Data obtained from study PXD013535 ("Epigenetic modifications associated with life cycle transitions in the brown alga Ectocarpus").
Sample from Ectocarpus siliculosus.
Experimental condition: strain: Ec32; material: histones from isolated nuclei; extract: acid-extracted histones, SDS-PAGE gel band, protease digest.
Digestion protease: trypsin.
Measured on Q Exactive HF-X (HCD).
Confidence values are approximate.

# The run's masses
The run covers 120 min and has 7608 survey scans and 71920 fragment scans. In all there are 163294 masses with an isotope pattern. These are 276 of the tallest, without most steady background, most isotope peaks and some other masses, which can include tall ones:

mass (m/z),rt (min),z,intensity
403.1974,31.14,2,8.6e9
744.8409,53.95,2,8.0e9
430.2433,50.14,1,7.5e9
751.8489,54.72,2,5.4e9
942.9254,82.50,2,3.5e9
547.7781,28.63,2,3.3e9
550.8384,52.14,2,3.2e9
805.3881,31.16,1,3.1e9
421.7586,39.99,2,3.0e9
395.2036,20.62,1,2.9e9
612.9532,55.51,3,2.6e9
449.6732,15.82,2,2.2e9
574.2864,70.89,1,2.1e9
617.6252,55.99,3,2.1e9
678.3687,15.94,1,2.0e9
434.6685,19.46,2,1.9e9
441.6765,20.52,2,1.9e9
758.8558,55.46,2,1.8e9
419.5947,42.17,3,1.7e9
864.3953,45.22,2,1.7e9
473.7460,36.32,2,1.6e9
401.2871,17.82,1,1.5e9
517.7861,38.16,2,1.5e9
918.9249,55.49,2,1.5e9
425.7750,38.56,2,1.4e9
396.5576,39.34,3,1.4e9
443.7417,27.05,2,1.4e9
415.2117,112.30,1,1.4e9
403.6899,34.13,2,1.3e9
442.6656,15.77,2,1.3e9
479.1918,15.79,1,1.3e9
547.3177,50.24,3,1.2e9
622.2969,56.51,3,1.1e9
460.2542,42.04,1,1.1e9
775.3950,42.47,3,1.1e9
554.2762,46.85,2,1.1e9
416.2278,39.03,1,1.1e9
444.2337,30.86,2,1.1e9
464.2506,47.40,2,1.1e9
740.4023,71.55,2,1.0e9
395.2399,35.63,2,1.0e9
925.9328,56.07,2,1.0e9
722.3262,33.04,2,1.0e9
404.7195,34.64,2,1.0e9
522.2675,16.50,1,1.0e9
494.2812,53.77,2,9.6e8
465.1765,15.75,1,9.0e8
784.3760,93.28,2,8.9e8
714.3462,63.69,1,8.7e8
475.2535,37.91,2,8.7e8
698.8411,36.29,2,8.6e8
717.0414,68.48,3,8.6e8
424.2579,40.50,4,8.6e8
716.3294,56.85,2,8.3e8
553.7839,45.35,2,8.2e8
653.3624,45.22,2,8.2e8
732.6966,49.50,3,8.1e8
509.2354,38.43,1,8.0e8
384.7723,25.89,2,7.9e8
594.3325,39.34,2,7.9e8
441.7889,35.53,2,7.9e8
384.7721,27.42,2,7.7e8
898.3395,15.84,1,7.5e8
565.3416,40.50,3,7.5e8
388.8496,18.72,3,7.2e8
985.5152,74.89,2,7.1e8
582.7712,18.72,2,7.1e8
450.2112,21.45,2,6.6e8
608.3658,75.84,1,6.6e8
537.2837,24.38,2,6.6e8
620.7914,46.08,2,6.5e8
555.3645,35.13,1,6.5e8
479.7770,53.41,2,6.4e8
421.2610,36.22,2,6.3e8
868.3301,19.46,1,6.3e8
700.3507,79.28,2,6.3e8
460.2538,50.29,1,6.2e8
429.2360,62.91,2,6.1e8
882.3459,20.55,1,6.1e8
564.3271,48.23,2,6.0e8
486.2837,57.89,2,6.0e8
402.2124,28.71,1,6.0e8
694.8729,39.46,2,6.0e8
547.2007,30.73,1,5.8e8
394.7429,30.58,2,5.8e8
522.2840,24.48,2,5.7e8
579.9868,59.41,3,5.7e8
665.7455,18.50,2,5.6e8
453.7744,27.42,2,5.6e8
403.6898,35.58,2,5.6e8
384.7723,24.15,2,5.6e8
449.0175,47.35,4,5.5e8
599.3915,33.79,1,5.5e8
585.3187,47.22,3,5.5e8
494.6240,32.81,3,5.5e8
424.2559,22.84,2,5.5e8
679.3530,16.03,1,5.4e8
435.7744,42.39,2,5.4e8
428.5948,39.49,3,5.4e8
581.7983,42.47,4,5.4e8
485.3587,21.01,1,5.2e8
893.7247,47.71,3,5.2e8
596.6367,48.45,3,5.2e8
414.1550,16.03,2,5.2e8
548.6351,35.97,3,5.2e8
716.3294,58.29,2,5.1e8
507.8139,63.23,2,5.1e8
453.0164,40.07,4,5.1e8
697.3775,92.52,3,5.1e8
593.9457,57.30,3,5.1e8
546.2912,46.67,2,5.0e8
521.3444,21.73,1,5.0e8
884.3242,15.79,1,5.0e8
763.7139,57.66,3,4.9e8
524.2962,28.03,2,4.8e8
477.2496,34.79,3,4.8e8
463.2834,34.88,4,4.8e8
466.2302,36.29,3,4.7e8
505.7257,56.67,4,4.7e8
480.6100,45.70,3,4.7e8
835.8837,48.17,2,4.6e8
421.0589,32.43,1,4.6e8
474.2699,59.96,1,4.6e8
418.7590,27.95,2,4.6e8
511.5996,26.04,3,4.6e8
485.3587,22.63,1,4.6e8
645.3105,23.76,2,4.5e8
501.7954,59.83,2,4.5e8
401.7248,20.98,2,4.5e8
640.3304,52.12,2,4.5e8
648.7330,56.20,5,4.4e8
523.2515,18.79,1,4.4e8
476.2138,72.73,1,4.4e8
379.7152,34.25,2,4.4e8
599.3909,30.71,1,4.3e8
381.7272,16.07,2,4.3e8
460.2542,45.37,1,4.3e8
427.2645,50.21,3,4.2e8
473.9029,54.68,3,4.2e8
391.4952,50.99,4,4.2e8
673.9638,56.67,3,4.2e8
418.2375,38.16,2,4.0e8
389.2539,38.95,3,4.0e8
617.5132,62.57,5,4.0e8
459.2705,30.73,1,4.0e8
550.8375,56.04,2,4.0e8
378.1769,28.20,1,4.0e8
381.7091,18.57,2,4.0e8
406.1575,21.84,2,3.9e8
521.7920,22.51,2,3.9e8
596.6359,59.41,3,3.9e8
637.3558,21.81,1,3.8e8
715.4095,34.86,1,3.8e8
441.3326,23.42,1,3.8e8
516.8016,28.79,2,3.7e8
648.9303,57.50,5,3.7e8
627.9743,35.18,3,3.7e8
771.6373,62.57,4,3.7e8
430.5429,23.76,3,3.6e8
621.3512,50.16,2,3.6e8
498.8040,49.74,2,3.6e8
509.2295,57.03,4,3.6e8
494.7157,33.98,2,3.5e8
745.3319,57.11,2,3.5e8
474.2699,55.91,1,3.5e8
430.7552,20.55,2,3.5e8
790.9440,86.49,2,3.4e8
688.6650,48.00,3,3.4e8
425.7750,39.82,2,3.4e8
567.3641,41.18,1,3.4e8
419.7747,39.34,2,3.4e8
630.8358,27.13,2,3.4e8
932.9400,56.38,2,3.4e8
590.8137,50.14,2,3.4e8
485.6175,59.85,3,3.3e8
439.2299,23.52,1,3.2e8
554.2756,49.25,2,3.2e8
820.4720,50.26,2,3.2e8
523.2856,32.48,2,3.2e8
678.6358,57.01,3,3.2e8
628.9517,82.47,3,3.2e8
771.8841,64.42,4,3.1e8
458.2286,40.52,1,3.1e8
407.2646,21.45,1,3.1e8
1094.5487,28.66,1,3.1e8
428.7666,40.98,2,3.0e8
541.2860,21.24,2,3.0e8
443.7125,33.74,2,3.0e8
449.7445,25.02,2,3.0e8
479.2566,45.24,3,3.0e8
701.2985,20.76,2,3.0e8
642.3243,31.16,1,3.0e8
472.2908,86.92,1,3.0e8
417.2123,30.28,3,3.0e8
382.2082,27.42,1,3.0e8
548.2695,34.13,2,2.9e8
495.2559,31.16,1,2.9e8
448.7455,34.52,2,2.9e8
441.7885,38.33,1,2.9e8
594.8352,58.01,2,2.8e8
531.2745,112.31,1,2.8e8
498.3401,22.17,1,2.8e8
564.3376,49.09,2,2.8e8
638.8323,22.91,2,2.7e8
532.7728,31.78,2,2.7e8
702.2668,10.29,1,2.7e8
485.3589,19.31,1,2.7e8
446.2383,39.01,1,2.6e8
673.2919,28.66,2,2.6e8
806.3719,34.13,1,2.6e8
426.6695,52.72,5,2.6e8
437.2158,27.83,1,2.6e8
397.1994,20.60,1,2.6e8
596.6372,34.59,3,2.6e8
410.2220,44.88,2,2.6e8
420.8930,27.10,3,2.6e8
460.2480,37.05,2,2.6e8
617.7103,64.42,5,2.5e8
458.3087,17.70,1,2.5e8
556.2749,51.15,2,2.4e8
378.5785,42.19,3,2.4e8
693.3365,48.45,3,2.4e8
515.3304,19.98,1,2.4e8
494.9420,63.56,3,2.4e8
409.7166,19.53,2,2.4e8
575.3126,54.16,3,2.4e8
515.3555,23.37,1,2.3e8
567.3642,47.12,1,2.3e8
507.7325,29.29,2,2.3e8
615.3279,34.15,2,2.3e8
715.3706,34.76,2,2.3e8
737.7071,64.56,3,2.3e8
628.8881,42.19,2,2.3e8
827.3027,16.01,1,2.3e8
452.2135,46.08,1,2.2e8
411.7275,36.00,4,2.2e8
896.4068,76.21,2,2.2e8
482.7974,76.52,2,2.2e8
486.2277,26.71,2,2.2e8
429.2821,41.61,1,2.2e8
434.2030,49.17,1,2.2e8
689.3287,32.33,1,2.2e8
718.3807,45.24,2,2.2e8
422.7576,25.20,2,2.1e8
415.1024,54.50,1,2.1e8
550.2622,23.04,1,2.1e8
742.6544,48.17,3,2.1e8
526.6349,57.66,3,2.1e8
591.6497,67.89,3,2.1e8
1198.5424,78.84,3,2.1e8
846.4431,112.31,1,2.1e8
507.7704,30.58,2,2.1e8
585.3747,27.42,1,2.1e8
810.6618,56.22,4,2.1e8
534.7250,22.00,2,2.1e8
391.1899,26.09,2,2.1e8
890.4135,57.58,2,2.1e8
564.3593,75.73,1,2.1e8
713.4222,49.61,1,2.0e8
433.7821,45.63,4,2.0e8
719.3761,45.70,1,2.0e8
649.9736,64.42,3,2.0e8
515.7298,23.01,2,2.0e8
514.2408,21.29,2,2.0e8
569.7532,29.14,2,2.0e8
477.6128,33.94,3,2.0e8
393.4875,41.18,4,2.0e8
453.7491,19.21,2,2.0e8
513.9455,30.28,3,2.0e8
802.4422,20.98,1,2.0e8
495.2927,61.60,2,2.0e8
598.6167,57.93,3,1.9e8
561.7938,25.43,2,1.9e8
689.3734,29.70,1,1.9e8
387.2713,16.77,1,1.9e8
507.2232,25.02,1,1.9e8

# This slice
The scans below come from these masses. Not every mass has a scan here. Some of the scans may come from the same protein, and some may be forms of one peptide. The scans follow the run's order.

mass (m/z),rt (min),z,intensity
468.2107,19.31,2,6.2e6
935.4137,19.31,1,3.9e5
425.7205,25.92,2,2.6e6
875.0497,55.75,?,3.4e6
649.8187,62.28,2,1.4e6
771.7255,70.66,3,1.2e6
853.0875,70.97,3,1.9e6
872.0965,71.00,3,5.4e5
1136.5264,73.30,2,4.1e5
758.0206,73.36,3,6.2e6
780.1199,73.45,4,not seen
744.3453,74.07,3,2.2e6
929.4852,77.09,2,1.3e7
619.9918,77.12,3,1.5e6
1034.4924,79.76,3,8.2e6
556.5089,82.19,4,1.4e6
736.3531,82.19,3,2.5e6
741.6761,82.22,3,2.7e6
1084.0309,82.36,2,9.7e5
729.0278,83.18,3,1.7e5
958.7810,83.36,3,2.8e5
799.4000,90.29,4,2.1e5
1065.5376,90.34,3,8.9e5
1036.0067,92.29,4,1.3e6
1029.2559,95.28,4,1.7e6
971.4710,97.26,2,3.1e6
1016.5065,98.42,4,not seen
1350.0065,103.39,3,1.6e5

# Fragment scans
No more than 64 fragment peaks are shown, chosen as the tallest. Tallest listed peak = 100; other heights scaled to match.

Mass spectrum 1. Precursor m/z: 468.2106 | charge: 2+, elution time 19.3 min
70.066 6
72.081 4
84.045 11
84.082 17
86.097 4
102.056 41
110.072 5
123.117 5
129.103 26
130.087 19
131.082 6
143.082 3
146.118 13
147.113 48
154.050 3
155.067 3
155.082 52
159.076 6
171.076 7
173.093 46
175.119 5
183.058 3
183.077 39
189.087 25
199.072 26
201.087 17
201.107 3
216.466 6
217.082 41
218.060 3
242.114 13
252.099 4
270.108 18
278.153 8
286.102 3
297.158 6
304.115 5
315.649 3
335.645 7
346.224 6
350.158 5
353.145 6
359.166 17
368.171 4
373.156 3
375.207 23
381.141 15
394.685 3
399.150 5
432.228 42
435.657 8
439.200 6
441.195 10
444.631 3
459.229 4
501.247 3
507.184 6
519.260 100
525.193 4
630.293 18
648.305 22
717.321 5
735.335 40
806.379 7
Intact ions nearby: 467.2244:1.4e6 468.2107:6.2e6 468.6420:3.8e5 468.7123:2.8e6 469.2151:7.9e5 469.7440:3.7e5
Ions assigned:
147.11,y1 +K
278.15,y2 +M
375.21,y3 +P
432.23,y4 +G
519.26,y5 +S
648.31,y6 +E
735.34,y7 +S
368.17,y7++
806.38,y8 +A
201.09,b2 +EA
129.10,y1-H2O
130.09,y1-NH3
501.25,y5-H2O
630.29,y6-H2O
315.65,y6-H2O++
717.32,y7-H2O
359.17,y7-H2O++
394.69,y8-H2O++
183.08,b2-H2O
270.11,b3-H2O
399.15,b4-H2O
102.06,a1
173.09,a2
131.08,int. AS-CO
155.08,int. GP
159.08,int. AS
189.09,int. SE-CO
199.07,int. SE-H2O
217.08,int. SE
242.11,int. SGP
286.10,int. SES-H2O
304.12,int. SES
373.16,int. SGPM
70.07,imm(P)
84.05,imm(E-H2O)
84.08,imm(K-NH3)
Putative IDs:
* EASESGPMK (confidence 99%)
From: Glyceraldehyde-3-phosphate dehydrogenase (GAP, D7FSU9)

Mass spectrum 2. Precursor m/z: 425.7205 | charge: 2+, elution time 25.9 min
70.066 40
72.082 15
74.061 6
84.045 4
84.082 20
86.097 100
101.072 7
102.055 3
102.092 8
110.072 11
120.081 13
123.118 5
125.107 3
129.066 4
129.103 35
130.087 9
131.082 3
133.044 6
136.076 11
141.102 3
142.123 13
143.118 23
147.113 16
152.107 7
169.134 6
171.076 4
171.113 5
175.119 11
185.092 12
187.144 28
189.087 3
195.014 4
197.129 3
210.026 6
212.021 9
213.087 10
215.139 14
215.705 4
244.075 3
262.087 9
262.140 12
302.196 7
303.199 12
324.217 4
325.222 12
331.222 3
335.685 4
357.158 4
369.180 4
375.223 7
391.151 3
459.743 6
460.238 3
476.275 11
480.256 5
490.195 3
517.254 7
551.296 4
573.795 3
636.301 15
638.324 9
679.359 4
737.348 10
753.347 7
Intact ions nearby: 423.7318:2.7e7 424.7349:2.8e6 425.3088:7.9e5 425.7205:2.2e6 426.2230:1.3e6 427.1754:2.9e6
Ions assigned:
147.11,y1 +K
262.14,y2 +D
375.22,y3 +L
476.28,y4 +T
636.30,y5 +C(cam)
737.35,y6 +T
369.18,y6++
215.14,b2 +LT
129.10,y1-H2O
130.09,y1-NH3
197.13,b2-H2O
357.16,b3-H2O
187.14,a2
490.20,int. C(cam)TLD
74.06,imm(T)
84.08,imm(K-NH3)
86.10,imm(L/I)
133.04,imm(C(cam))
Putative IDs:
* LTC(cam)TLDK (confidence 99%)
From: Glyceraldehyde-3-phosphate dehydrogenase (GAP, D7FSU9)

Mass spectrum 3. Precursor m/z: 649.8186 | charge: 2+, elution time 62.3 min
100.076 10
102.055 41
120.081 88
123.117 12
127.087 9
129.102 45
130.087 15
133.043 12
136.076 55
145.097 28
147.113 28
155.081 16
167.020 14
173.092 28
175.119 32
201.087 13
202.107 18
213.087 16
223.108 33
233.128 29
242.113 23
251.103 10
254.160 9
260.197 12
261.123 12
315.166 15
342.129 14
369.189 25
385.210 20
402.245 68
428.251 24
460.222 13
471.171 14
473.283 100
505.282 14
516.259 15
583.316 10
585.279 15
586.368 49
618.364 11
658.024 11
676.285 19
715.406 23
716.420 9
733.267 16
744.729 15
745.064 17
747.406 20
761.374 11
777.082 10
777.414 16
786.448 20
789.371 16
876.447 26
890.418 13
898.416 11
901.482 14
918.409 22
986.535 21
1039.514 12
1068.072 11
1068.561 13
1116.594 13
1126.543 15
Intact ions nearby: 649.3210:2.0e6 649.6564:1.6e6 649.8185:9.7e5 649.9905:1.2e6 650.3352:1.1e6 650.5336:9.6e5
Ions assigned:
147.11,y1 +K
260.20,y2 +I
505.28,y5 +CAA
618.36,y6 +I
747.41,y7 +E
876.45,y8 +E
1039.51,y9 +Y
1126.54,y10 +S
173.09,b2 +AT
129.10,y1-H2O
130.09,y1-NH3
155.08,b2-H2O
242.11,b3-H2O
145.10,a2
102.06,imm(E)
136.08,imm(Y)
Putative IDs:
* ATSYEEICAAIK (confidence 99%)
From: Glyceraldehyde-3-phosphate dehydrogenase (GAP, D7FSU9)

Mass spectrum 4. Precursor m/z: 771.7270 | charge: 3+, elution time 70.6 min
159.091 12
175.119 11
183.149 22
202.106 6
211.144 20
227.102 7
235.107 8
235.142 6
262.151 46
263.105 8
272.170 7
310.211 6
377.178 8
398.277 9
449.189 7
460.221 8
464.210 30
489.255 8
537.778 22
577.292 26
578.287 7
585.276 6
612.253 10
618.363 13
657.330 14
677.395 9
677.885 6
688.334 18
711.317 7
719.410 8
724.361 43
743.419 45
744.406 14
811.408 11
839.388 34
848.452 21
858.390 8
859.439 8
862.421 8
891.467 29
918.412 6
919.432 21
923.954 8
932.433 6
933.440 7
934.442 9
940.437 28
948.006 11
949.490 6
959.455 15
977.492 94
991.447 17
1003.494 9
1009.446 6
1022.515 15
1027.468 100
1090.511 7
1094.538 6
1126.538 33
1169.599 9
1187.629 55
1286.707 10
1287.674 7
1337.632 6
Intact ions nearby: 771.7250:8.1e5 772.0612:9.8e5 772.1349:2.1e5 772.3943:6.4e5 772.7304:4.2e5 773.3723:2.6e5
Ions assigned:
175.12,y1 +R
262.15,y2 +S
377.18,y3 +D
464.21,y4 +S
577.29,y5 +I
724.36,y6 +F
839.39,y7 +D
940.44,y8 +T
1027.47,y9 +S
1126.54,y10 +V
398.28,b4
618.36,b6 +GY
719.41,b7 +T
848.45,b8 +E
977.49,b9 +E
489.26,b9++
537.78,b10++ +P
1187.63,b11 +L
1286.71,b12 +V
183.15,int. PL-CO
211.14,int. PL
227.10,int. EP
235.11,int. DF-CO
263.11,int. DF
310.21,int. PLV
Putative IDs:
* KGVIGYTEEPLVSTDFISDSR (confidence 99%)
From: Glyceraldehyde-3-phosphate dehydrogenase (GAP, D7FSU9)

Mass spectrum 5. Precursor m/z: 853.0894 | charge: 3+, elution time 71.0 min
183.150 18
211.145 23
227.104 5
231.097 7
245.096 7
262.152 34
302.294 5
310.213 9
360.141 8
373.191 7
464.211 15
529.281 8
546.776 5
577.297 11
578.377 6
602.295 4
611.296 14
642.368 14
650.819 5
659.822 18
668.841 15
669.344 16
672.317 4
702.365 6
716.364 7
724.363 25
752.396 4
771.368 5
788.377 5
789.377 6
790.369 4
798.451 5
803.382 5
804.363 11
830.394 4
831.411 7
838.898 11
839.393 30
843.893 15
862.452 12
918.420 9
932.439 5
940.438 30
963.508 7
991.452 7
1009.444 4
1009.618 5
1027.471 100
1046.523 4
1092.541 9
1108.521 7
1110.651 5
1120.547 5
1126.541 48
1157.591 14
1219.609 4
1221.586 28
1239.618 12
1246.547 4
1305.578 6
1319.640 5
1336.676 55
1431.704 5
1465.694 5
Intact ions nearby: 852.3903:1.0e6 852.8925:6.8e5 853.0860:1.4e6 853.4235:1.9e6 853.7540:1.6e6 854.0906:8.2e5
Compared with scan 4, this peptide measures about 244.09 Da heavier. The peaks in common include that scan's y2, y4, y5, y6, y7, y8, y9 and y10. Shifted by that mass, divided by the ion's charge: scan 4's b4 to 642.37 (b6 here), b6 to 862.45 (b8 here), b8 to 1092.54 (b10 here), b9 to 1221.59 (b11 here), b9++ to 611.30 (b11++ here).
Ions assigned:
262.15,y2 +SR
464.21,y4 +SD
577.30,y5 +I
724.36,y6 +F
839.39,y7 +D
940.44,y8 +T
1027.47,y9 +S
1126.54,y10 +V
1239.62,y11 +L
1336.68,y12 +P
668.84,y12++
245.10,b2 +PM(ox)
373.19,b3 +K
529.28,b5 +GV
642.37,b6 +I
862.45,b8 +GY
1092.54,b10 +TE
546.78,b10++
1221.59,b11 +E
611.30,b11++
659.82,b12++ +P
716.36,b13++ +L
1108.52,y10-H2O
1319.64,y12-NH3
789.38,y14-NH3++
798.45,b8-CH4SO
1157.59,b11-CH4SO
602.30,b11-H2O++
650.82,b12-H2O++
183.15,int. PL-CO
211.15,int. PL
227.10,int. EP
231.10,int. TE
310.21,int. PLV
360.14,int. TEE
669.34,y12++ 13C
Putative IDs:
* PM(ox)KGVIGYTEEPLVSTDFISDSR (confidence 99%)
From: Glyceraldehyde-3-phosphate dehydrogenase (GAP, D7FSU9)

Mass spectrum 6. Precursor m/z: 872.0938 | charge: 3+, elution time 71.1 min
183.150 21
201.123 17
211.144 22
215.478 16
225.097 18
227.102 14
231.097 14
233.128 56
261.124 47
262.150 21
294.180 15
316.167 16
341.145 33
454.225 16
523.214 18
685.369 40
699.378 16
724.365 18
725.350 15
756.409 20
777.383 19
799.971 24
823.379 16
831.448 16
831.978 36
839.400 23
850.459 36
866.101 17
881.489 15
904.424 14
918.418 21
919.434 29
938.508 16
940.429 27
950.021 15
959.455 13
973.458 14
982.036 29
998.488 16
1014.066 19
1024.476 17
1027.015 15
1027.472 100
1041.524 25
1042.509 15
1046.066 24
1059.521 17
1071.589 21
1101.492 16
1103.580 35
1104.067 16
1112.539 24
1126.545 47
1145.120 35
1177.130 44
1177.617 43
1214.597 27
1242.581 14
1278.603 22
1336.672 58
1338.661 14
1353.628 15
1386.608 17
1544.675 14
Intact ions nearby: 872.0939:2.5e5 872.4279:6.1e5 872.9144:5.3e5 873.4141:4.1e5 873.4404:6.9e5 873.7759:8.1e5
Compared with scan 5, the neutral mass is about 57.01 Da heavier. The two peak together, so the shorter may have broken off the longer in the ion source. Recurring here: scan 5's y2, y6, y7, y8, y9, y10 and y12. Shifted by that mass: that scan's b6 to 699.38 (b7 here), b11 to 1278.60 (b12 here).
Ions assigned:
262.15,y2 +SR
724.37,y6
839.40,y7 +D
940.43,y8 +T
1027.47,y9 +S
1126.55,y10 +V
1336.67,y12 +PL
699.38,b7
756.41,b8 +G
1278.60,b12
866.10,precursor-H2O+++
Putative IDs:
* GPM(ox)KGVIGYTEEPLVSTDFISDSR (confidence 90%)
From: Glyceraldehyde-3-phosphate dehydrogenase (GAP, D7FSU9)

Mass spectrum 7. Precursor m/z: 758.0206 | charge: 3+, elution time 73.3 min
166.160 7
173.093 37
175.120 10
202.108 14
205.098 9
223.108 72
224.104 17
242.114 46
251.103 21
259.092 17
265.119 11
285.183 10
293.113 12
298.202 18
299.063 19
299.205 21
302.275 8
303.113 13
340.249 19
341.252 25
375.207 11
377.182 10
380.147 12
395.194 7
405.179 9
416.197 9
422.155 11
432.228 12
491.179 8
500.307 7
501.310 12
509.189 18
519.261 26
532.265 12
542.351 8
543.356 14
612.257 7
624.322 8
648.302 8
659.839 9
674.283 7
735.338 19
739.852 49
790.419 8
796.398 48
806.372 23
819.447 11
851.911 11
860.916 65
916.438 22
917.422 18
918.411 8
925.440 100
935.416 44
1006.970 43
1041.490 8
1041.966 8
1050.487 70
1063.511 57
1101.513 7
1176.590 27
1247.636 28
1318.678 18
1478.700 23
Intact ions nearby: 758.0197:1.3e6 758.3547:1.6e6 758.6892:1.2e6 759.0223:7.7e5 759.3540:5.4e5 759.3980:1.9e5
Compared with scan 1, this peptide measures about 1336.63 Da heavier. Recurring here: scan 1's y3, y4, y5, y6, y7 and y8.
Ions assigned:
375.21,y3 +PMK
432.23,y4 +G
519.26,y5 +S
648.30,y6 +E
735.34,y7 +S
806.37,y8 +A
935.42,y9 +E
1063.51,y10 +K
532.27,y10++
1176.59,y11 +I
1247.64,y12 +A
624.32,y12++
1318.68,y13 +A
659.84,y13++
1478.70,y14 +C(cam)
739.85,y14++
796.40,y15++ +I
860.92,y16++ +E
925.44,y17++ +E
1006.97,y18++ +Y
1050.49,y19++ +S
173.09,b2 +AT
851.91,y16-H2O++
916.44,y17-H2O++
1041.49,y19-H2O++
1041.97,y19-NH3++
242.11,b3-H2O
405.18,b4-H2O
223.11,int. SY-CO
251.10,int. SY
259.09,int. EE
265.12,int. YE-CO
293.11,int. YE
303.11,int. C(cam)AA
380.15,int. SYE
416.20,int. IC(cam)AA
422.16,int. YEE
509.19,int. SYEE
Putative IDs:
* ATSYEEIC(cam)AAIKEASESGPMK (confidence 99%)
From: Glyceraldehyde-3-phosphate dehydrogenase (GAP, D7FSU9)

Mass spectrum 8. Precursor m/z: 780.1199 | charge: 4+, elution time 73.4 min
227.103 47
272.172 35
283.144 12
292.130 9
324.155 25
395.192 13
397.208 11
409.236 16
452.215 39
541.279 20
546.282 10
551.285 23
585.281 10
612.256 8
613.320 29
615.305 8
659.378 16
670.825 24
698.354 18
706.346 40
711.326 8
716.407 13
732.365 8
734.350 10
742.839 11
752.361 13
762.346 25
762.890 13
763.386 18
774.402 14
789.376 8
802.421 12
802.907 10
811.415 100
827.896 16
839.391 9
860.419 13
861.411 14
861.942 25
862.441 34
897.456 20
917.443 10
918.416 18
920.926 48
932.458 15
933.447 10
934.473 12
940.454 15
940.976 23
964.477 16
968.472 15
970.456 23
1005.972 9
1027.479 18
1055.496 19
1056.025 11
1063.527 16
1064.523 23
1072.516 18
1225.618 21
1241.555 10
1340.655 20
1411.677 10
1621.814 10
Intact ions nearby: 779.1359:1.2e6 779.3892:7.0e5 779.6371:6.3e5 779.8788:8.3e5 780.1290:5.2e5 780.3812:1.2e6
Compared with scan 5, the neutral mass is about 560.20 Da heavier. The peaks in common include that scan's y7, y8 and y9.
Ions assigned:
839.39,y7
940.45,y8 +T
1027.48,y9 +S
1064.52,y19++
762.35,b15++
706.35,y6-H2O
789.38,y14-NH3++
920.93,y16-H2O++
1005.97,y18-H2O++
1056.03,y19-NH3++
Putative IDs:
* EASESGPM(ox)KGVIGYTEEPLVSTDFISDSR (confidence 60%)
* something unlisted (confidence 40%)
From: Glyceraldehyde-3-phosphate dehydrogenase (GAP, D7FSU9), if the peptide is right

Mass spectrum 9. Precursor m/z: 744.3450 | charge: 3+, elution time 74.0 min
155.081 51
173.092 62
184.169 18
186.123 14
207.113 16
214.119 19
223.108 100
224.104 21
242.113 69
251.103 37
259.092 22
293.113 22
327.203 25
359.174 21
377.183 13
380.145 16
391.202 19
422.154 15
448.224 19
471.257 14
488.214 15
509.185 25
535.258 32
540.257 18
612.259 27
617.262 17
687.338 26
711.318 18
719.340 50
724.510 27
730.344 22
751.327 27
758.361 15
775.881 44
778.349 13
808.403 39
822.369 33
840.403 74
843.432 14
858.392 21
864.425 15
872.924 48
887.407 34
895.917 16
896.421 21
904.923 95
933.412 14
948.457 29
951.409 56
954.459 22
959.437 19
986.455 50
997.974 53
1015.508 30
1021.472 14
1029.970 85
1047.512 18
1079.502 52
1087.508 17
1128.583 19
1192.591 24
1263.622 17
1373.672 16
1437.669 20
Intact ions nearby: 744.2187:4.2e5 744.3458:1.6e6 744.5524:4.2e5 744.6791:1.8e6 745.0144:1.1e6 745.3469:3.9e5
Against scan 7, this peptide measures about 41.03 Da lighter. Recurring here: that scan's b2. Moved by the same mass, divided by the ion's charge: scan 7's y4 to 391.20 (y3 here), y14 to 1437.67, y14++ to 719.34, y15++ to 775.88, y16++ to 840.40.
Ions assigned:
391.20,y3 +PM(ox)K
448.22,y4 +G
535.26,y5 +S
751.33,y7 +SE
822.37,y8 +A
951.41,y9 +E
1079.50,y10 +K
540.26,y10++
1192.59,y11 +I
1263.62,y12 +A
1437.67,y14 +CA
719.34,y14++
775.88,y15++ +I
840.40,y16++ +E
904.92,y17++ +E
986.46,y18++ +Y
1029.97,y19++ +S
173.09,b2 +AT
327.20,y3-CH4SO
471.26,y5-CH4SO
887.41,y9-CH4SO
1015.51,y10-CH4SO
1128.58,y11-CH4SO
1373.67,y14-CH4SO
687.34,y14-CH4SO++
808.40,y16-CH4SO++
872.92,y17-CH4SO++
895.92,y17-H2O++
896.42,y17-NH3++
954.46,y18-CH4SO++
997.97,y19-CH4SO++
155.08,b2-H2O
242.11,b3-H2O
223.11,int. SY-CO
251.10,int. SY
259.09,int. EE
293.11,int. YE
359.17,int. ICAA
380.15,int. SYE
422.15,int. YEE
509.19,int. SYEE
Putative IDs:
* ATSYEEICAAIKEASESGPM(ox)K (confidence 99%)
From: Glyceraldehyde-3-phosphate dehydrogenase (GAP, D7FSU9)

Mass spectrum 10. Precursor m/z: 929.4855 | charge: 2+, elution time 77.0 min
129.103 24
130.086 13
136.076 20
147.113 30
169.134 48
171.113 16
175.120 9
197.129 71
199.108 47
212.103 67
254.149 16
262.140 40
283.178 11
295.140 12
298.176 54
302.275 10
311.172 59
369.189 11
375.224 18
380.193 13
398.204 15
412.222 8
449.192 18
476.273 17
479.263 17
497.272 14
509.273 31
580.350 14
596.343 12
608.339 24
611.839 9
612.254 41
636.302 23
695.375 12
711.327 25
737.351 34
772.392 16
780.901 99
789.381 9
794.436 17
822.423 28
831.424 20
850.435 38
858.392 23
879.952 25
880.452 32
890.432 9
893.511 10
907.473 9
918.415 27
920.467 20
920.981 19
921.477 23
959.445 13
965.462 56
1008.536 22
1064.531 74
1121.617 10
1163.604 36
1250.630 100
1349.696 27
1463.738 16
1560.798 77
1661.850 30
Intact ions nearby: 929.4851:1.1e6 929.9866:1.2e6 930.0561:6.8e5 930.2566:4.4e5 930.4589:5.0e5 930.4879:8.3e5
Against scan 2, the neutral mass is about 1007.53 Da heavier. The peaks in common include that scan's y1, y2, y3, y4, y5 and y6.
Ions assigned:
147.11,y1 +K
262.14,y2 +D
375.22,y3 +L
476.27,y4 +T
636.30,y5 +C(cam)
737.35,y6 +T
850.44,y7 +L
965.46,y8 +D
1064.53,y9 +V
1163.60,y10 +V
1250.63,y11 +S
1349.70,y12 +V
1463.74,y13 +N
1560.80,y14 +P
780.90,y14++
1661.85,y15 +T
831.42,y15++
879.95,y16++ +P
197.13,b2 +VP
298.18,b3 +T
509.27,b5 +PN
608.34,b6 +V
695.38,b7 +S
794.44,b8 +V
893.51,b9 +V
1008.54,b10 +D
1121.62,b11 +L
129.10,y1-H2O
130.09,y1-NH3
772.39,y14-NH3++
822.42,y15-H2O++
169.13,a2
920.98,precursor-NH3++
171.11,int. PT-CO
199.11,int. PT
212.10,int. PN
311.17,int. PNV
398.20,int. PNVS
412.22,int. TPNV
497.27,int. PNVSV
596.34,int. PNVSVV
880.45,y16++ 13C
921.48,precursor-NH3++ 13C
Putative IDs:
* VPTPNVSVVDLTC(cam)TLDK (confidence 99%)
From: Glyceraldehyde-3-phosphate dehydrogenase (GAP, D7FSU9)

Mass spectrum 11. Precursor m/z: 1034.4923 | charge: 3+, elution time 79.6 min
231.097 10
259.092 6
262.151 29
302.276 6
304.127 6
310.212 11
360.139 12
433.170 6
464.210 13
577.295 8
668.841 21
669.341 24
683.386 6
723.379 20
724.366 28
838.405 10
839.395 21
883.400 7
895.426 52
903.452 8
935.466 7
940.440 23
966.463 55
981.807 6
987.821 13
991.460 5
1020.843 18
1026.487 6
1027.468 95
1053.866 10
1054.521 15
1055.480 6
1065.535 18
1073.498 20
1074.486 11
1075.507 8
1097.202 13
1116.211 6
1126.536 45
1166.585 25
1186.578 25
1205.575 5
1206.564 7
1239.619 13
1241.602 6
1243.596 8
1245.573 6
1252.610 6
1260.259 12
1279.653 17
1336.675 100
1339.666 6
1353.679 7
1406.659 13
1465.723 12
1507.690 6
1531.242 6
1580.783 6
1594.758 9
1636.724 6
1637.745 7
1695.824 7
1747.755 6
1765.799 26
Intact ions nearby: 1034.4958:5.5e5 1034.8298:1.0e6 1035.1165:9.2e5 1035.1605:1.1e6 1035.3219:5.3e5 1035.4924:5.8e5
Relative to scan 4, this peptide measures about 788.30 Da heavier. Recurring here: scan 4's y2, y4, y5, y6, y7, y8, y9 and y10. Shifted by that mass, divided by the ion's charge: that scan's b4 to 1186.58 (b12 here), b6 to 1406.66 (b14 here), b7 to 1507.69 (b15 here), b9 to 1765.80 (b17 here), b9++ to 883.40 (b17++ here).
Ions assigned:
262.15,y2 +SR
464.21,y4 +SD
577.30,y5 +I
724.37,y6 +F
839.40,y7 +D
940.44,y8 +T
1027.47,y9 +S
1126.54,y10 +V
1239.62,y11 +L
1336.68,y12 +P
668.84,y12++
1465.72,y13 +E
1594.76,y14 +E
1695.82,y15 +T
1073.50,b11
1186.58,b12 +I
1243.60,b13 +G
1406.66,b14 +Y
1507.69,b15 +T
1765.80,b17 +EE
883.40,b17++
1055.48,b11-H2O
231.10,int. TE
259.09,int. EE
310.21,int. PLV
360.14,int. TEE
669.34,y12++ 13C
Putative IDs:
* EASESGPMKGVIGYTEEPLVSTDFISDSR (confidence 99%)
From: Glyceraldehyde-3-phosphate dehydrogenase (GAP, D7FSU9)

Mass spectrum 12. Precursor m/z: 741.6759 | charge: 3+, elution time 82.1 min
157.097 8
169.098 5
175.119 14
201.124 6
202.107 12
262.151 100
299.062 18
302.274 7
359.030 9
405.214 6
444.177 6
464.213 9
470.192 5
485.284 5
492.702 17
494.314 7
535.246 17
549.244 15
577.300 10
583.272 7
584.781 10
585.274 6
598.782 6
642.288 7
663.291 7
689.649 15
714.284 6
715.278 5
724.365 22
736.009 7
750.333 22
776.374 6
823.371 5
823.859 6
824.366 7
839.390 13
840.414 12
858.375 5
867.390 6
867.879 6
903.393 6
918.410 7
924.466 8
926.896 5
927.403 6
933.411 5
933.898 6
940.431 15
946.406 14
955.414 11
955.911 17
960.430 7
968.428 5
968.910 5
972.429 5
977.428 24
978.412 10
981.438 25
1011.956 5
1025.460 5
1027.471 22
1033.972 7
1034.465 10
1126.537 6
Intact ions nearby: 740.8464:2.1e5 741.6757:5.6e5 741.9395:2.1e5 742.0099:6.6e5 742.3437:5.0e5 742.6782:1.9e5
Compared with scan 4, this peptide measures about 90.15 Da lighter. Shared peaks include that scan's y2, y4, y5, y6, y7, y8, y9 and y10.
Ions assigned:
175.12,y1 +R
262.15,y2 +S
464.21,y4 +SD
577.30,y5 +I
724.37,y6 +F
839.39,y7 +D
940.43,y8 +T
1027.47,y9 +S
1126.54,y10 +V
867.39,y15++
977.43,y17++ +GY
1033.97,y18++ +I
689.65,y18+++
157.10,b2 +GV
858.38,y15-H2O++
968.43,y17-H2O++
968.91,y17-NH3++
1025.46,y18-NH3++
736.01,precursor-NH3+++
201.12,int. IS
1034.47,y18++ 13C
Putative IDs:
* GVIGYTEEPLVSTDFISDSR with a calcium ion in place of two protons (+37.947 Da) (unlocalised) (confidence 90%)
From: Glyceraldehyde-3-phosphate dehydrogenase (GAP, D7FSU9)

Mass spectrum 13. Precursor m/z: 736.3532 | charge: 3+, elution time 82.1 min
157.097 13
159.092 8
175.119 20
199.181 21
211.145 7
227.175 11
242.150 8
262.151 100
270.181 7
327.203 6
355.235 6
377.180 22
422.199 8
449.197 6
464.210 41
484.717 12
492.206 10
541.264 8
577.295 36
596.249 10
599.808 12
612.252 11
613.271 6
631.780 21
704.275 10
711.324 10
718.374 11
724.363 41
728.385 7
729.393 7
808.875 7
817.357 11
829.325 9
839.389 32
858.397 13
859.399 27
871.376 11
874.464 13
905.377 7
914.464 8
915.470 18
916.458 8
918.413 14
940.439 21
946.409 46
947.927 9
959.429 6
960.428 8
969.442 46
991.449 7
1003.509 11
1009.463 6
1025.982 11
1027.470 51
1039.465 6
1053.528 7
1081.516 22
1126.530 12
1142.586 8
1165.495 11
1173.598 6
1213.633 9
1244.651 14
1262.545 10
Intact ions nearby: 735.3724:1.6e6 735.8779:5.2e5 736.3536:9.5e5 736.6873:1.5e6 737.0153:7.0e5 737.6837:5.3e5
Compared with scan 12, this peptide measures about 15.97 Da lighter. Shared peaks include that scan's y2, y4, y5, y6, y7, y8, y9 and y10. Shifted by that mass, divided by the ion's charge: that scan's y15++ to 859.40, y17++ to 969.44, y18++ to 1025.98.
Ions assigned:
175.12,y1 +R
262.15,y2 +S
377.18,y3 +D
464.21,y4 +S
577.30,y5 +I
724.36,y6 +F
839.39,y7 +D
940.44,y8 +T
1027.47,y9 +S
1126.53,y10 +V
808.88,y14++
859.40,y15++ +T
969.44,y17++ +GY
1025.98,y18++ +I
157.10,b2 +GV
270.18,b3 +I
327.20,b4 +G
871.38,b8
1081.52,b10 +PL
1009.46,y9-H2O
960.43,y17-H2O++
1053.53,a10
211.15,int. PL
Putative IDs:
* GVIGYTEEPLVSTDFISDSR and a sodium ion in place of a proton (+21.982 Da), position not fixed by the fragments (confidence 90%)
From: Glyceraldehyde-3-phosphate dehydrogenase (GAP, D7FSU9)

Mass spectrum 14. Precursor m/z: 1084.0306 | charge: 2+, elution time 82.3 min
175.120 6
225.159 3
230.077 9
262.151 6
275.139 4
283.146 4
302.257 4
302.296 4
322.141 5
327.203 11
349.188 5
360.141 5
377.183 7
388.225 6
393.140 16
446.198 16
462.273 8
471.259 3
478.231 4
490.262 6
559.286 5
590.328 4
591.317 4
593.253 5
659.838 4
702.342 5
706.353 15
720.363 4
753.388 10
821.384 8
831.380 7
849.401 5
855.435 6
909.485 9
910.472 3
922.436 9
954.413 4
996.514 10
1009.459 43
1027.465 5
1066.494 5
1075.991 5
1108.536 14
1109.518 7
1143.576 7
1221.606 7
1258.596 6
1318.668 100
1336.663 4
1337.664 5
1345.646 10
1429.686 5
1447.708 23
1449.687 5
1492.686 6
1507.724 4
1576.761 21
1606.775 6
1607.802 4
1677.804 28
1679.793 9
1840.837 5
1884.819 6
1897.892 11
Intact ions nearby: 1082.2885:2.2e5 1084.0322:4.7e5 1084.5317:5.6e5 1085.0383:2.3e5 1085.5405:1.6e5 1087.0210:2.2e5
Compared with scan 13, the neutral mass is about 39.99 Da lighter. Shared peaks include scan 13's b4, y1, y2 and y3.
Ions assigned:
175.12,y1 +R
262.15,y2 +S
377.18,y3 +D
446.20,y4 +S(-h2o)
559.29,y5 +I
706.35,y6 +F
821.38,y7 +D
922.44,y8 +T
1009.46,y9 +S
1108.54,y10 +V
1221.61,y11 +L
1318.67,y12 +P
659.84,y12++
1447.71,y13 +E
1576.76,y14 +E
1677.80,y15 +T
1840.84,y16 +Y
1897.89,y17 +G
327.20,b4
490.26,b5 +Y
591.32,b6 +T
720.36,b7 +E
849.40,b8 +E
1429.69,y13-H2O
702.34,b7-H2O
831.38,b8-H2O
462.27,a5
322.14,int. GYT
360.14,int. TEE
Putative IDs:
* GVIGYTEEPLVSTDFIS(-h2o)DSR (confidence 65%)
* GVIGYTEEPLVSTDFISD(-h2o)SR (confidence 25%)
Same sequence; the site is what is uncertain.
From: Glyceraldehyde-3-phosphate dehydrogenase (GAP, D7FSU9)

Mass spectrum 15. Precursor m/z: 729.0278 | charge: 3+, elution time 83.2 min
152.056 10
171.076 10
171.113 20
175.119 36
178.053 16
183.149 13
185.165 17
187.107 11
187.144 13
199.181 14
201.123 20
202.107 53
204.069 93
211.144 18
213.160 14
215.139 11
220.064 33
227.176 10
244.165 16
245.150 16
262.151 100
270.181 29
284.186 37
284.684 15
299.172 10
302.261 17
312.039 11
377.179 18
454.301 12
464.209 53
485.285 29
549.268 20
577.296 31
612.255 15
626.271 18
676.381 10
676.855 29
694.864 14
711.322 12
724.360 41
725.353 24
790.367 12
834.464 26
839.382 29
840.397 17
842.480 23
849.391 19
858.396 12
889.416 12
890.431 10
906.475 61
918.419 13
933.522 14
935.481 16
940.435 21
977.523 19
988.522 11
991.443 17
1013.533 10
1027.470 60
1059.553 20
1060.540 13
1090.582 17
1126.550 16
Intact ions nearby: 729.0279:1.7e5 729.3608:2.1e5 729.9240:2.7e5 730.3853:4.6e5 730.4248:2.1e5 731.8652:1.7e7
Against scan 13, the neutral mass is about 21.98 Da lighter. The peaks in common include that scan's y3, y4, y5, y6, y7, y8, y9 and y10. Shifted by that mass: that scan's b8 to 849.39.
Ions assigned:
175.12,y1 +R
262.15,y2 +S
377.18,y3 +D
464.21,y4 +S
577.30,y5 +I
724.36,y6 +F
839.38,y7 +D
940.44,y8 +T
1027.47,y9 +S
1126.55,y10 +V
270.18,b3 +GVI
849.39,b8
Putative IDs:
* GVIGYTEEPLVSTDFISDSR (confidence 99%)
From: Glyceraldehyde-3-phosphate dehydrogenase (GAP, D7FSU9)

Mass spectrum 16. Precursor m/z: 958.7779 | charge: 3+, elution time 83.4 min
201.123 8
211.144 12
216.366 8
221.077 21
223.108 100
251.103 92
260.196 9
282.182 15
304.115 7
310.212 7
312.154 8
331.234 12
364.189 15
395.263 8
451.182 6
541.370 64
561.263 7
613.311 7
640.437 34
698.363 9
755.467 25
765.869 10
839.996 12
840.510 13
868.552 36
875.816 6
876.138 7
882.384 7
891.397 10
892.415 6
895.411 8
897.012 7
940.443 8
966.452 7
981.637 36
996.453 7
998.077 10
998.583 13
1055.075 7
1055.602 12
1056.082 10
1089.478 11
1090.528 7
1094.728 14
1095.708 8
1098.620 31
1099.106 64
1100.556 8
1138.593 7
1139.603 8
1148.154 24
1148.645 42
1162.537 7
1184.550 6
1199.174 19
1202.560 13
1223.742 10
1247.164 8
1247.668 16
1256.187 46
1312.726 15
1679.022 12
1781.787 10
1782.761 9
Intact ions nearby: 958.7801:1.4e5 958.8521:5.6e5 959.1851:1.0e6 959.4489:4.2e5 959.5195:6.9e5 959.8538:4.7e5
Ions assigned:
221.08,y2 +SD
1089.48,b11
1202.56,b12 +I
1781.79,b17
891.40,b17++
996.45,b19++ +PL
1184.55,b12-H2O
882.38,b17-H2O++
Putative IDs:
* EASESGPM(ox)KGVIGYTEEPLVSTDFISD (confidence 60%)
* something unlisted (confidence 40%)
From: Glyceraldehyde-3-phosphate dehydrogenase (GAP, D7FSU9), if the peptide is right

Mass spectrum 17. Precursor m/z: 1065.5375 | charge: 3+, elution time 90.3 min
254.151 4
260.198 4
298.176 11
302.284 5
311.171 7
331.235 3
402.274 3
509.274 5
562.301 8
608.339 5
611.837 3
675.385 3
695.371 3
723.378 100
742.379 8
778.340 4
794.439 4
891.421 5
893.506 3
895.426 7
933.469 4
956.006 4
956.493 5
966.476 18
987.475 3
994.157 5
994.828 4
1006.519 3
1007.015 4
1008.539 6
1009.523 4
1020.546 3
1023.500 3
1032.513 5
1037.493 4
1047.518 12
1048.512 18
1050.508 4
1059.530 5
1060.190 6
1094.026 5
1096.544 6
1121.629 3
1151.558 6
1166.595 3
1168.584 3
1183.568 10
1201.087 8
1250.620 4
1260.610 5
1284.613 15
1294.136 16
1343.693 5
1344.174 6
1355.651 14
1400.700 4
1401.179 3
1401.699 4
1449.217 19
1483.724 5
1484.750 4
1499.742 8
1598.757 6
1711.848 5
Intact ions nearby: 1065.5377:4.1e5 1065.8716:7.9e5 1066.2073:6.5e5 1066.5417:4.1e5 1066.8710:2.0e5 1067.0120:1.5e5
Compared with scan 10, this peptide measures about 1336.63 Da heavier. Shared peaks include scan 10's b3, b5, b6, b7, b8, b9, b10 and b11. Moved by the same mass, divided by the ion's charge: that scan's y2 to 1598.76 (y14 here), y14++ to 1449.22 (y26++ here), y15++ to 1499.74 (y27++ here).
Ions assigned:
260.20,y2 +IK
331.24,y3 +A
402.27,y4 +A
562.30,y5 +C(cam)
675.39,y6 +I
933.47,y8 +EE
1096.54,y9 +Y
1183.57,y10 +S
1284.61,y11 +T
1355.65,y12 +A
742.38,y13++ +K
1598.76,y14 +D
1037.49,y18++
1094.03,y19++ +L
1151.56,y20++ +D
1201.09,y21++ +V
1250.62,y22++ +V
1294.14,y23++ +S
1400.70,y25++ +NV
1449.22,y26++ +P
966.48,y26+++
1499.74,y27++ +T
1032.51,y28+++ +P
298.18,b3 +VPT
509.27,b5 +PN
608.34,b6 +V
695.37,b7 +S
794.44,b8 +V
893.51,b9 +V
1008.54,b10 +D
1121.63,b11 +L
1483.72,b14 +TC(cam)T
1711.85,b16 +LD
956.01,b18++ +KA
1006.52,b19++ +T
1260.61,b23++
1059.53,precursor-H2O+++
311.17,int. PNV
1007.02,b19++ 13C
Putative IDs:
* VPTPNVSVVDLTC(cam)TLDKATSYEEIC(cam)AAIK (confidence 99%)
From: Glyceraldehyde-3-phosphate dehydrogenase (GAP, D7FSU9)

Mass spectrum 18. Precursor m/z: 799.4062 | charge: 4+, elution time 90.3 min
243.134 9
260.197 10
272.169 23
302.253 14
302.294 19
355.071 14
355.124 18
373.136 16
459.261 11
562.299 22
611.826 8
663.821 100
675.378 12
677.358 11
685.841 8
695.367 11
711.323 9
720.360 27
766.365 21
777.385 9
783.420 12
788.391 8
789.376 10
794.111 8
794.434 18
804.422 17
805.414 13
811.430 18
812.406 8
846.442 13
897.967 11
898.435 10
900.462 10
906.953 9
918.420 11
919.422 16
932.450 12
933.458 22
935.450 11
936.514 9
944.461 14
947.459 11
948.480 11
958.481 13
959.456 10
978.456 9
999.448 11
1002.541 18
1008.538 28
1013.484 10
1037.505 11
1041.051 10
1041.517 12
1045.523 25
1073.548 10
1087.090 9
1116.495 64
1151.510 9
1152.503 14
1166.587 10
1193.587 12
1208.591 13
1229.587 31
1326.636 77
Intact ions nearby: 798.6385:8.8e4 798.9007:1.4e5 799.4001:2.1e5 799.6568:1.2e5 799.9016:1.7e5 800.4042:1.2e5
Same neutral mass as scan 17, at another charge and at about the same time. Recurring here: scan 17's b7, b8, b10, y2, y5, y6, y8 and y18++.
Ions assigned:
260.20,y2 +IK
562.30,y5 +C(cam)AA
675.38,y6 +I
804.42,y7 +E
933.46,y8 +E
906.95,y16++
1037.51,y18++ +TC(cam)
695.37,b7
794.43,b8 +V
1008.54,b10 +VD
898.44,y16-NH3++
978.46,y17-NH3++
677.36,b7-H2O
1041.05,b20-H2O++
1041.52,b20-NH3++
Putative IDs:
* VPTPNVSVVDLTC(cam)TLDKATSYEEIC(cam)AAIK (confidence 90%)
From: Glyceraldehyde-3-phosphate dehydrogenase (GAP, D7FSU9)

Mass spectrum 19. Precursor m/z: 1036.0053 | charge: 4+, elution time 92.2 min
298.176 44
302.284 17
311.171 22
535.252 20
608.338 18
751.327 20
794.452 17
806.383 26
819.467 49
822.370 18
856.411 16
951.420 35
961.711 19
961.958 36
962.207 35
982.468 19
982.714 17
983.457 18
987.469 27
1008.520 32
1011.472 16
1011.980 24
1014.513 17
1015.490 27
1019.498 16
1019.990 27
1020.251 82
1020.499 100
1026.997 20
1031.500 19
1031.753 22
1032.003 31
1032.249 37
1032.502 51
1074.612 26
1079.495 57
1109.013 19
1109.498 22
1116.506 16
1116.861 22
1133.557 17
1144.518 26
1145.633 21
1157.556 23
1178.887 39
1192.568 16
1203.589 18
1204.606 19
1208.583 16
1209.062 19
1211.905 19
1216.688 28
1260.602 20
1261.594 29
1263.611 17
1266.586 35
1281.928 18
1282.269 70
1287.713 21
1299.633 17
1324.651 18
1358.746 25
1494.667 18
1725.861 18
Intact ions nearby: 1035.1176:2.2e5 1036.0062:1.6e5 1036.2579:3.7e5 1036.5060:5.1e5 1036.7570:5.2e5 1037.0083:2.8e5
Against scan 9, this peptide measures about 1909.98 Da heavier. Shared peaks include scan 9's y5, y7, y8, y9, y10, y11 and y12.
Ions assigned:
535.25,y5
751.33,y7 +SE
822.37,y8 +A
951.42,y9 +E
1079.50,y10 +K
1192.57,y11 +I
1263.61,y12 +A
1494.67,y14 +C(cam)A
1109.01,y20++
1144.52,y21++ +A
1116.51,y30+++
1281.93,y35+++
961.71,y35++++
298.18,b3 +VPT
608.34,b6 +PNV
794.45,b8 +SV
1008.52,b10 +VD
1031.50,precursor-H2O++++
1031.75,precursor-NH3++++
311.17,int. PNV
961.96,y35++++ 13C
962.21,y35++++ 13C2
1032.00,precursor-NH3++++ 13C
1032.25,precursor-NH3++++ 13C2
1032.50,precursor-NH3++++ 13C3
1282.27,y35+++ 13C
Putative IDs:
* VPTPNVSVVDLTC(cam)TLDK(me)ATSYEEIC(cam)AAIKEASESGPM(ox)K (confidence 90%)
From: Glyceraldehyde-3-phosphate dehydrogenase (GAP, D7FSU9)

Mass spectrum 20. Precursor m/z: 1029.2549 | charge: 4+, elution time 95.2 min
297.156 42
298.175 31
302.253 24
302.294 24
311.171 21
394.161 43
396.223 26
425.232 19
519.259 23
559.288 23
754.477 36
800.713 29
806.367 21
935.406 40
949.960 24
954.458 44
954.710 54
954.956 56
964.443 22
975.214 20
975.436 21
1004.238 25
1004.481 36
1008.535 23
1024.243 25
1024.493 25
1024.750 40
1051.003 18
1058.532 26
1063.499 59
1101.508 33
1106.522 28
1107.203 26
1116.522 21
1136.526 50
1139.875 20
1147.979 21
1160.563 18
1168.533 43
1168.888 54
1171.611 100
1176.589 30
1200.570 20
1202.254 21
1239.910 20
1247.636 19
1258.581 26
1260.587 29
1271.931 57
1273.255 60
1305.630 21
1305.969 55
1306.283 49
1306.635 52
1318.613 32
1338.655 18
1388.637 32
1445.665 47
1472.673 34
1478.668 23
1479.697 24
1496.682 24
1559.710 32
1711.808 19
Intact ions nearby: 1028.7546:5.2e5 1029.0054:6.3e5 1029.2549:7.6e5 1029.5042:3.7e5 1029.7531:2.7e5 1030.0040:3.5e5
Ions assigned:
519.26,y5
806.37,y8 +ASE
935.41,y9 +E
1063.50,y10 +K
1176.59,y11 +I
1247.64,y12 +A
1478.67,y14 +C(cam)A
1136.53,y21++
1200.57,y22++ +K
800.71,y22+++
1106.52,y30+++
1271.93,y35+++
1305.63,y36+++ +T
298.18,b3 +VPT
1008.54,b10
1388.64,b25-NH3++
1024.24,precursor-NH3++++
311.17,int. PNV
1024.49,precursor-NH3++++ 13C
1024.75,precursor-NH3++++ 13C2
1305.97,y36+++ 13C
Putative IDs:
* VPTPNVSVVDLTC(cam)TLDKATSYEEIC(cam)AAIKEASESGPMK picked at isotope +3 (confidence 90%)
From: Glyceraldehyde-3-phosphate dehydrogenase (GAP, D7FSU9)

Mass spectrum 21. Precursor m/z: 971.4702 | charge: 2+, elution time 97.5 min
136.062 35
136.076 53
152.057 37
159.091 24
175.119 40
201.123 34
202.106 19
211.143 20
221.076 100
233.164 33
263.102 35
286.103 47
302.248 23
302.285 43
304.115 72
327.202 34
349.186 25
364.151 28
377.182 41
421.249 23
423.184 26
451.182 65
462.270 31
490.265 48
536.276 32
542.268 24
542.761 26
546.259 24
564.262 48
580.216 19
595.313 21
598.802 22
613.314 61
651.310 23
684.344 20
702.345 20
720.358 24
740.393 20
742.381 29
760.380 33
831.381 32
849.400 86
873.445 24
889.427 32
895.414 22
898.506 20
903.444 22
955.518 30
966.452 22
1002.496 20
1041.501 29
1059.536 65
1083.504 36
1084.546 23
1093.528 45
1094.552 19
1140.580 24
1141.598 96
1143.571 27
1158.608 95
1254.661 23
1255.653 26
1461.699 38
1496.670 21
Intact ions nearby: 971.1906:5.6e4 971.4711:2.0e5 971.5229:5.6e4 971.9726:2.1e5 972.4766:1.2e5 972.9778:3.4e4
Ions assigned:
221.08,y2 +SD
1093.53,y10
327.20,b4
490.27,b5 +Y
720.36,b7 +TE
849.40,b8 +E
1059.54,b10 +PL
1158.61,b11 +V
1461.70,b14 +STD
702.35,b7-H2O
831.38,b8-H2O
1140.58,b11-H2O
462.27,a5
286.10,int. STD-H2O
304.12,int. STD
364.15,int. TDF
451.18,int. GYTE
613.31,int. PLVSTD
136.08,imm(Y)
Putative IDs:
* GVIGYTEEPLVSTDFISD (confidence 90%)
From: Glyceraldehyde-3-phosphate dehydrogenase (GAP, D7FSU9)

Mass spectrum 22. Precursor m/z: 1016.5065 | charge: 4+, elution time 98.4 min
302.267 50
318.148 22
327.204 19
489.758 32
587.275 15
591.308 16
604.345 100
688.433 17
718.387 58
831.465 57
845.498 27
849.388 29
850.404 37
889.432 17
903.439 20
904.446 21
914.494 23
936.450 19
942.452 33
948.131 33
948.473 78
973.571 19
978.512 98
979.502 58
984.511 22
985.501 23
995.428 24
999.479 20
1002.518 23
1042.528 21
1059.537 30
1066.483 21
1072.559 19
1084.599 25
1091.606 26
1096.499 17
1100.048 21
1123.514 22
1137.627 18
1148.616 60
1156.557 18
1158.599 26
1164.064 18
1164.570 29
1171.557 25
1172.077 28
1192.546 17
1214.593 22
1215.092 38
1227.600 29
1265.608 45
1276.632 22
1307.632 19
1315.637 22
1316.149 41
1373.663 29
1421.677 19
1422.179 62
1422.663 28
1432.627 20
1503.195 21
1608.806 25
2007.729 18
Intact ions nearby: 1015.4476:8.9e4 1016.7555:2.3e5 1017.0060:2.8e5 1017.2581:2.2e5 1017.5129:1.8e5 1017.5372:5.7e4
Relative to scan 21, the neutral mass is about 2121.07 Da heavier. The peaks in common include scan 21's b4, b8, b10 and b11.
Ions assigned:
604.35,y5
718.39,y6 +N
831.47,y7 +L
978.51,y8 +M(ox)
489.76,y8++
1091.61,y9 +I
1148.62,y10 +G
1171.56,y22++
327.20,b4
591.31,b6 +YT
849.39,b8 +EE
1059.54,b10 +PL
1158.60,b11 +V
1608.81,b15
1227.60,b23++
1422.66,b27++
318.15,int. GIM(ox)
Putative IDs:
* GVIGYTEEPLVSTDFISDSRSSIFDAGAGIM(ox)LNPNFVK (confidence 90%)
From: Glyceraldehyde-3-phosphate dehydrogenase (GAP, D7FSU9)

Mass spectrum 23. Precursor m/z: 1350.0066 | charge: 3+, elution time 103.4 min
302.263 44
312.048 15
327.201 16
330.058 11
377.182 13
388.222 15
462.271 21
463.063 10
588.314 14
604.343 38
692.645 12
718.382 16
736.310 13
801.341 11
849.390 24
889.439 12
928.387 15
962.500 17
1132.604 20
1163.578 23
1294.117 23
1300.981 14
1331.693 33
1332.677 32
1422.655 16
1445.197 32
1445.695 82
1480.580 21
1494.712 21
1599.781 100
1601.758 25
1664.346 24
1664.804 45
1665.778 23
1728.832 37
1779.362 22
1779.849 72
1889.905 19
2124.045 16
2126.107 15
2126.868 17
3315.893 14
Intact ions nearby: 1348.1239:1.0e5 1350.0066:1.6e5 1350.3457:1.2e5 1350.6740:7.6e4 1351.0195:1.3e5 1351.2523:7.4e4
Ions assigned:
604.34,y5
718.38,y6 +N
962.50,y8 +ML
1132.60,y10 +GI
1331.69,y13 +AGA
2124.05,y20
1163.58,y22++ +SD
1445.20,y27++
1494.71,y28++ +V
1599.78,y30++ +PL
1664.35,y31++ +E
1728.83,y32++ +E
1779.36,y33++ +T
327.20,b4
849.39,b8
1422.66,b27++
1445.70,y27++ 13C
1779.85,y33++ 13C
Putative IDs:
* GVIGYTEEPLVSTDFISDSRSSIFDAGAGIMLNPNFVK picked at isotope +1 (confidence 90%)
From: Glyceraldehyde-3-phosphate dehydrogenase (GAP, D7FSU9)

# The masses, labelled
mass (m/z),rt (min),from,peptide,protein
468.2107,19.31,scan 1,EASESGPMK,GAP
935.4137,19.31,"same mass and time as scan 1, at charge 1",EASESGPMK,GAP
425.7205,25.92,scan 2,LTC(cam)TLDK,GAP
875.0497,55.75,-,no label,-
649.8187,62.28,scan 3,ATSYEEICAAIK,GAP
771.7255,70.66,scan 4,KGVIGYTEEPLVSTDFISDSR,GAP
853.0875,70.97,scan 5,PM(ox)KGVIGYTEEPLVSTDFISDSR,GAP
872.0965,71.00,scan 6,GPM(ox)KGVIGYTEEPLVSTDFISDSR,GAP
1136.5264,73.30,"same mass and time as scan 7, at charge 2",ATSYEEIC(cam)AAIKEASESGPMK,GAP
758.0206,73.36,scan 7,ATSYEEIC(cam)AAIKEASESGPMK,GAP
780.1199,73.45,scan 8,EASESGPM(ox)KGVIGYTEEPLVSTDFISDSR (uncertain),"GAP, if the peptide is right"
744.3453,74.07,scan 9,ATSYEEICAAIKEASESGPM(ox)K,GAP
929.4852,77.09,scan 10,VPTPNVSVVDLTC(cam)TLDK,GAP
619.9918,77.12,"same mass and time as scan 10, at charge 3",VPTPNVSVVDLTC(cam)TLDK,GAP
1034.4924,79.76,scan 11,EASESGPMKGVIGYTEEPLVSTDFISDSR,GAP
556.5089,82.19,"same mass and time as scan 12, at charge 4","GVIGYTEEPLVSTDFISDSR, carrying a calcium ion in place of two protons (+37.947 Da) at an undetermined site",GAP
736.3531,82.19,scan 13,"GVIGYTEEPLVSTDFISDSR plus a sodium ion in place of a proton (+21.982 Da), site not determined",GAP
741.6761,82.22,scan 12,GVIGYTEEPLVSTDFISDSR with a calcium ion in place of two protons (+37.947 Da) (unlocalised),GAP
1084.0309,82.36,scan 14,GVIGYTEEPLVSTDFIS(-h2o)DSR (site uncertain),GAP
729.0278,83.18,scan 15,GVIGYTEEPLVSTDFISDSR,GAP
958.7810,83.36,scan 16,EASESGPM(ox)KGVIGYTEEPLVSTDFISD (uncertain),"GAP, if the peptide is right"
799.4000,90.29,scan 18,VPTPNVSVVDLTC(cam)TLDKATSYEEIC(cam)AAIK,GAP
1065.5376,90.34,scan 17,VPTPNVSVVDLTC(cam)TLDKATSYEEIC(cam)AAIK,GAP
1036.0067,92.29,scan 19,VPTPNVSVVDLTC(cam)TLDK(me)ATSYEEIC(cam)AAIKEASESGPM(ox)K,GAP
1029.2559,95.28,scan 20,VPTPNVSVVDLTC(cam)TLDKATSYEEIC(cam)AAIKEASESGPMK picked at isotope +3,GAP
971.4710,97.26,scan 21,GVIGYTEEPLVSTDFISD,GAP
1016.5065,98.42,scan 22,GVIGYTEEPLVSTDFISDSRSSIFDAGAGIM(ox)LNPNFVK,GAP
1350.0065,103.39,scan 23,GVIGYTEEPLVSTDFISDSRSSIFDAGAGIMLNPNFVK picked at isotope +1,GAP

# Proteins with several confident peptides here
- Scans 1, 2, 3, 4, 5, 6, 7, 9, 10, 11, 12, 13, 14, 15, 17, 18, 19, 20, 21, 22 and 23: 14 peptides of Glyceraldehyde-3-phosphate dehydrogenase (GAP, D7FSU9). These scans cover residues 277-352 of its 385 residues. Scans 8 and 16 may belong here too.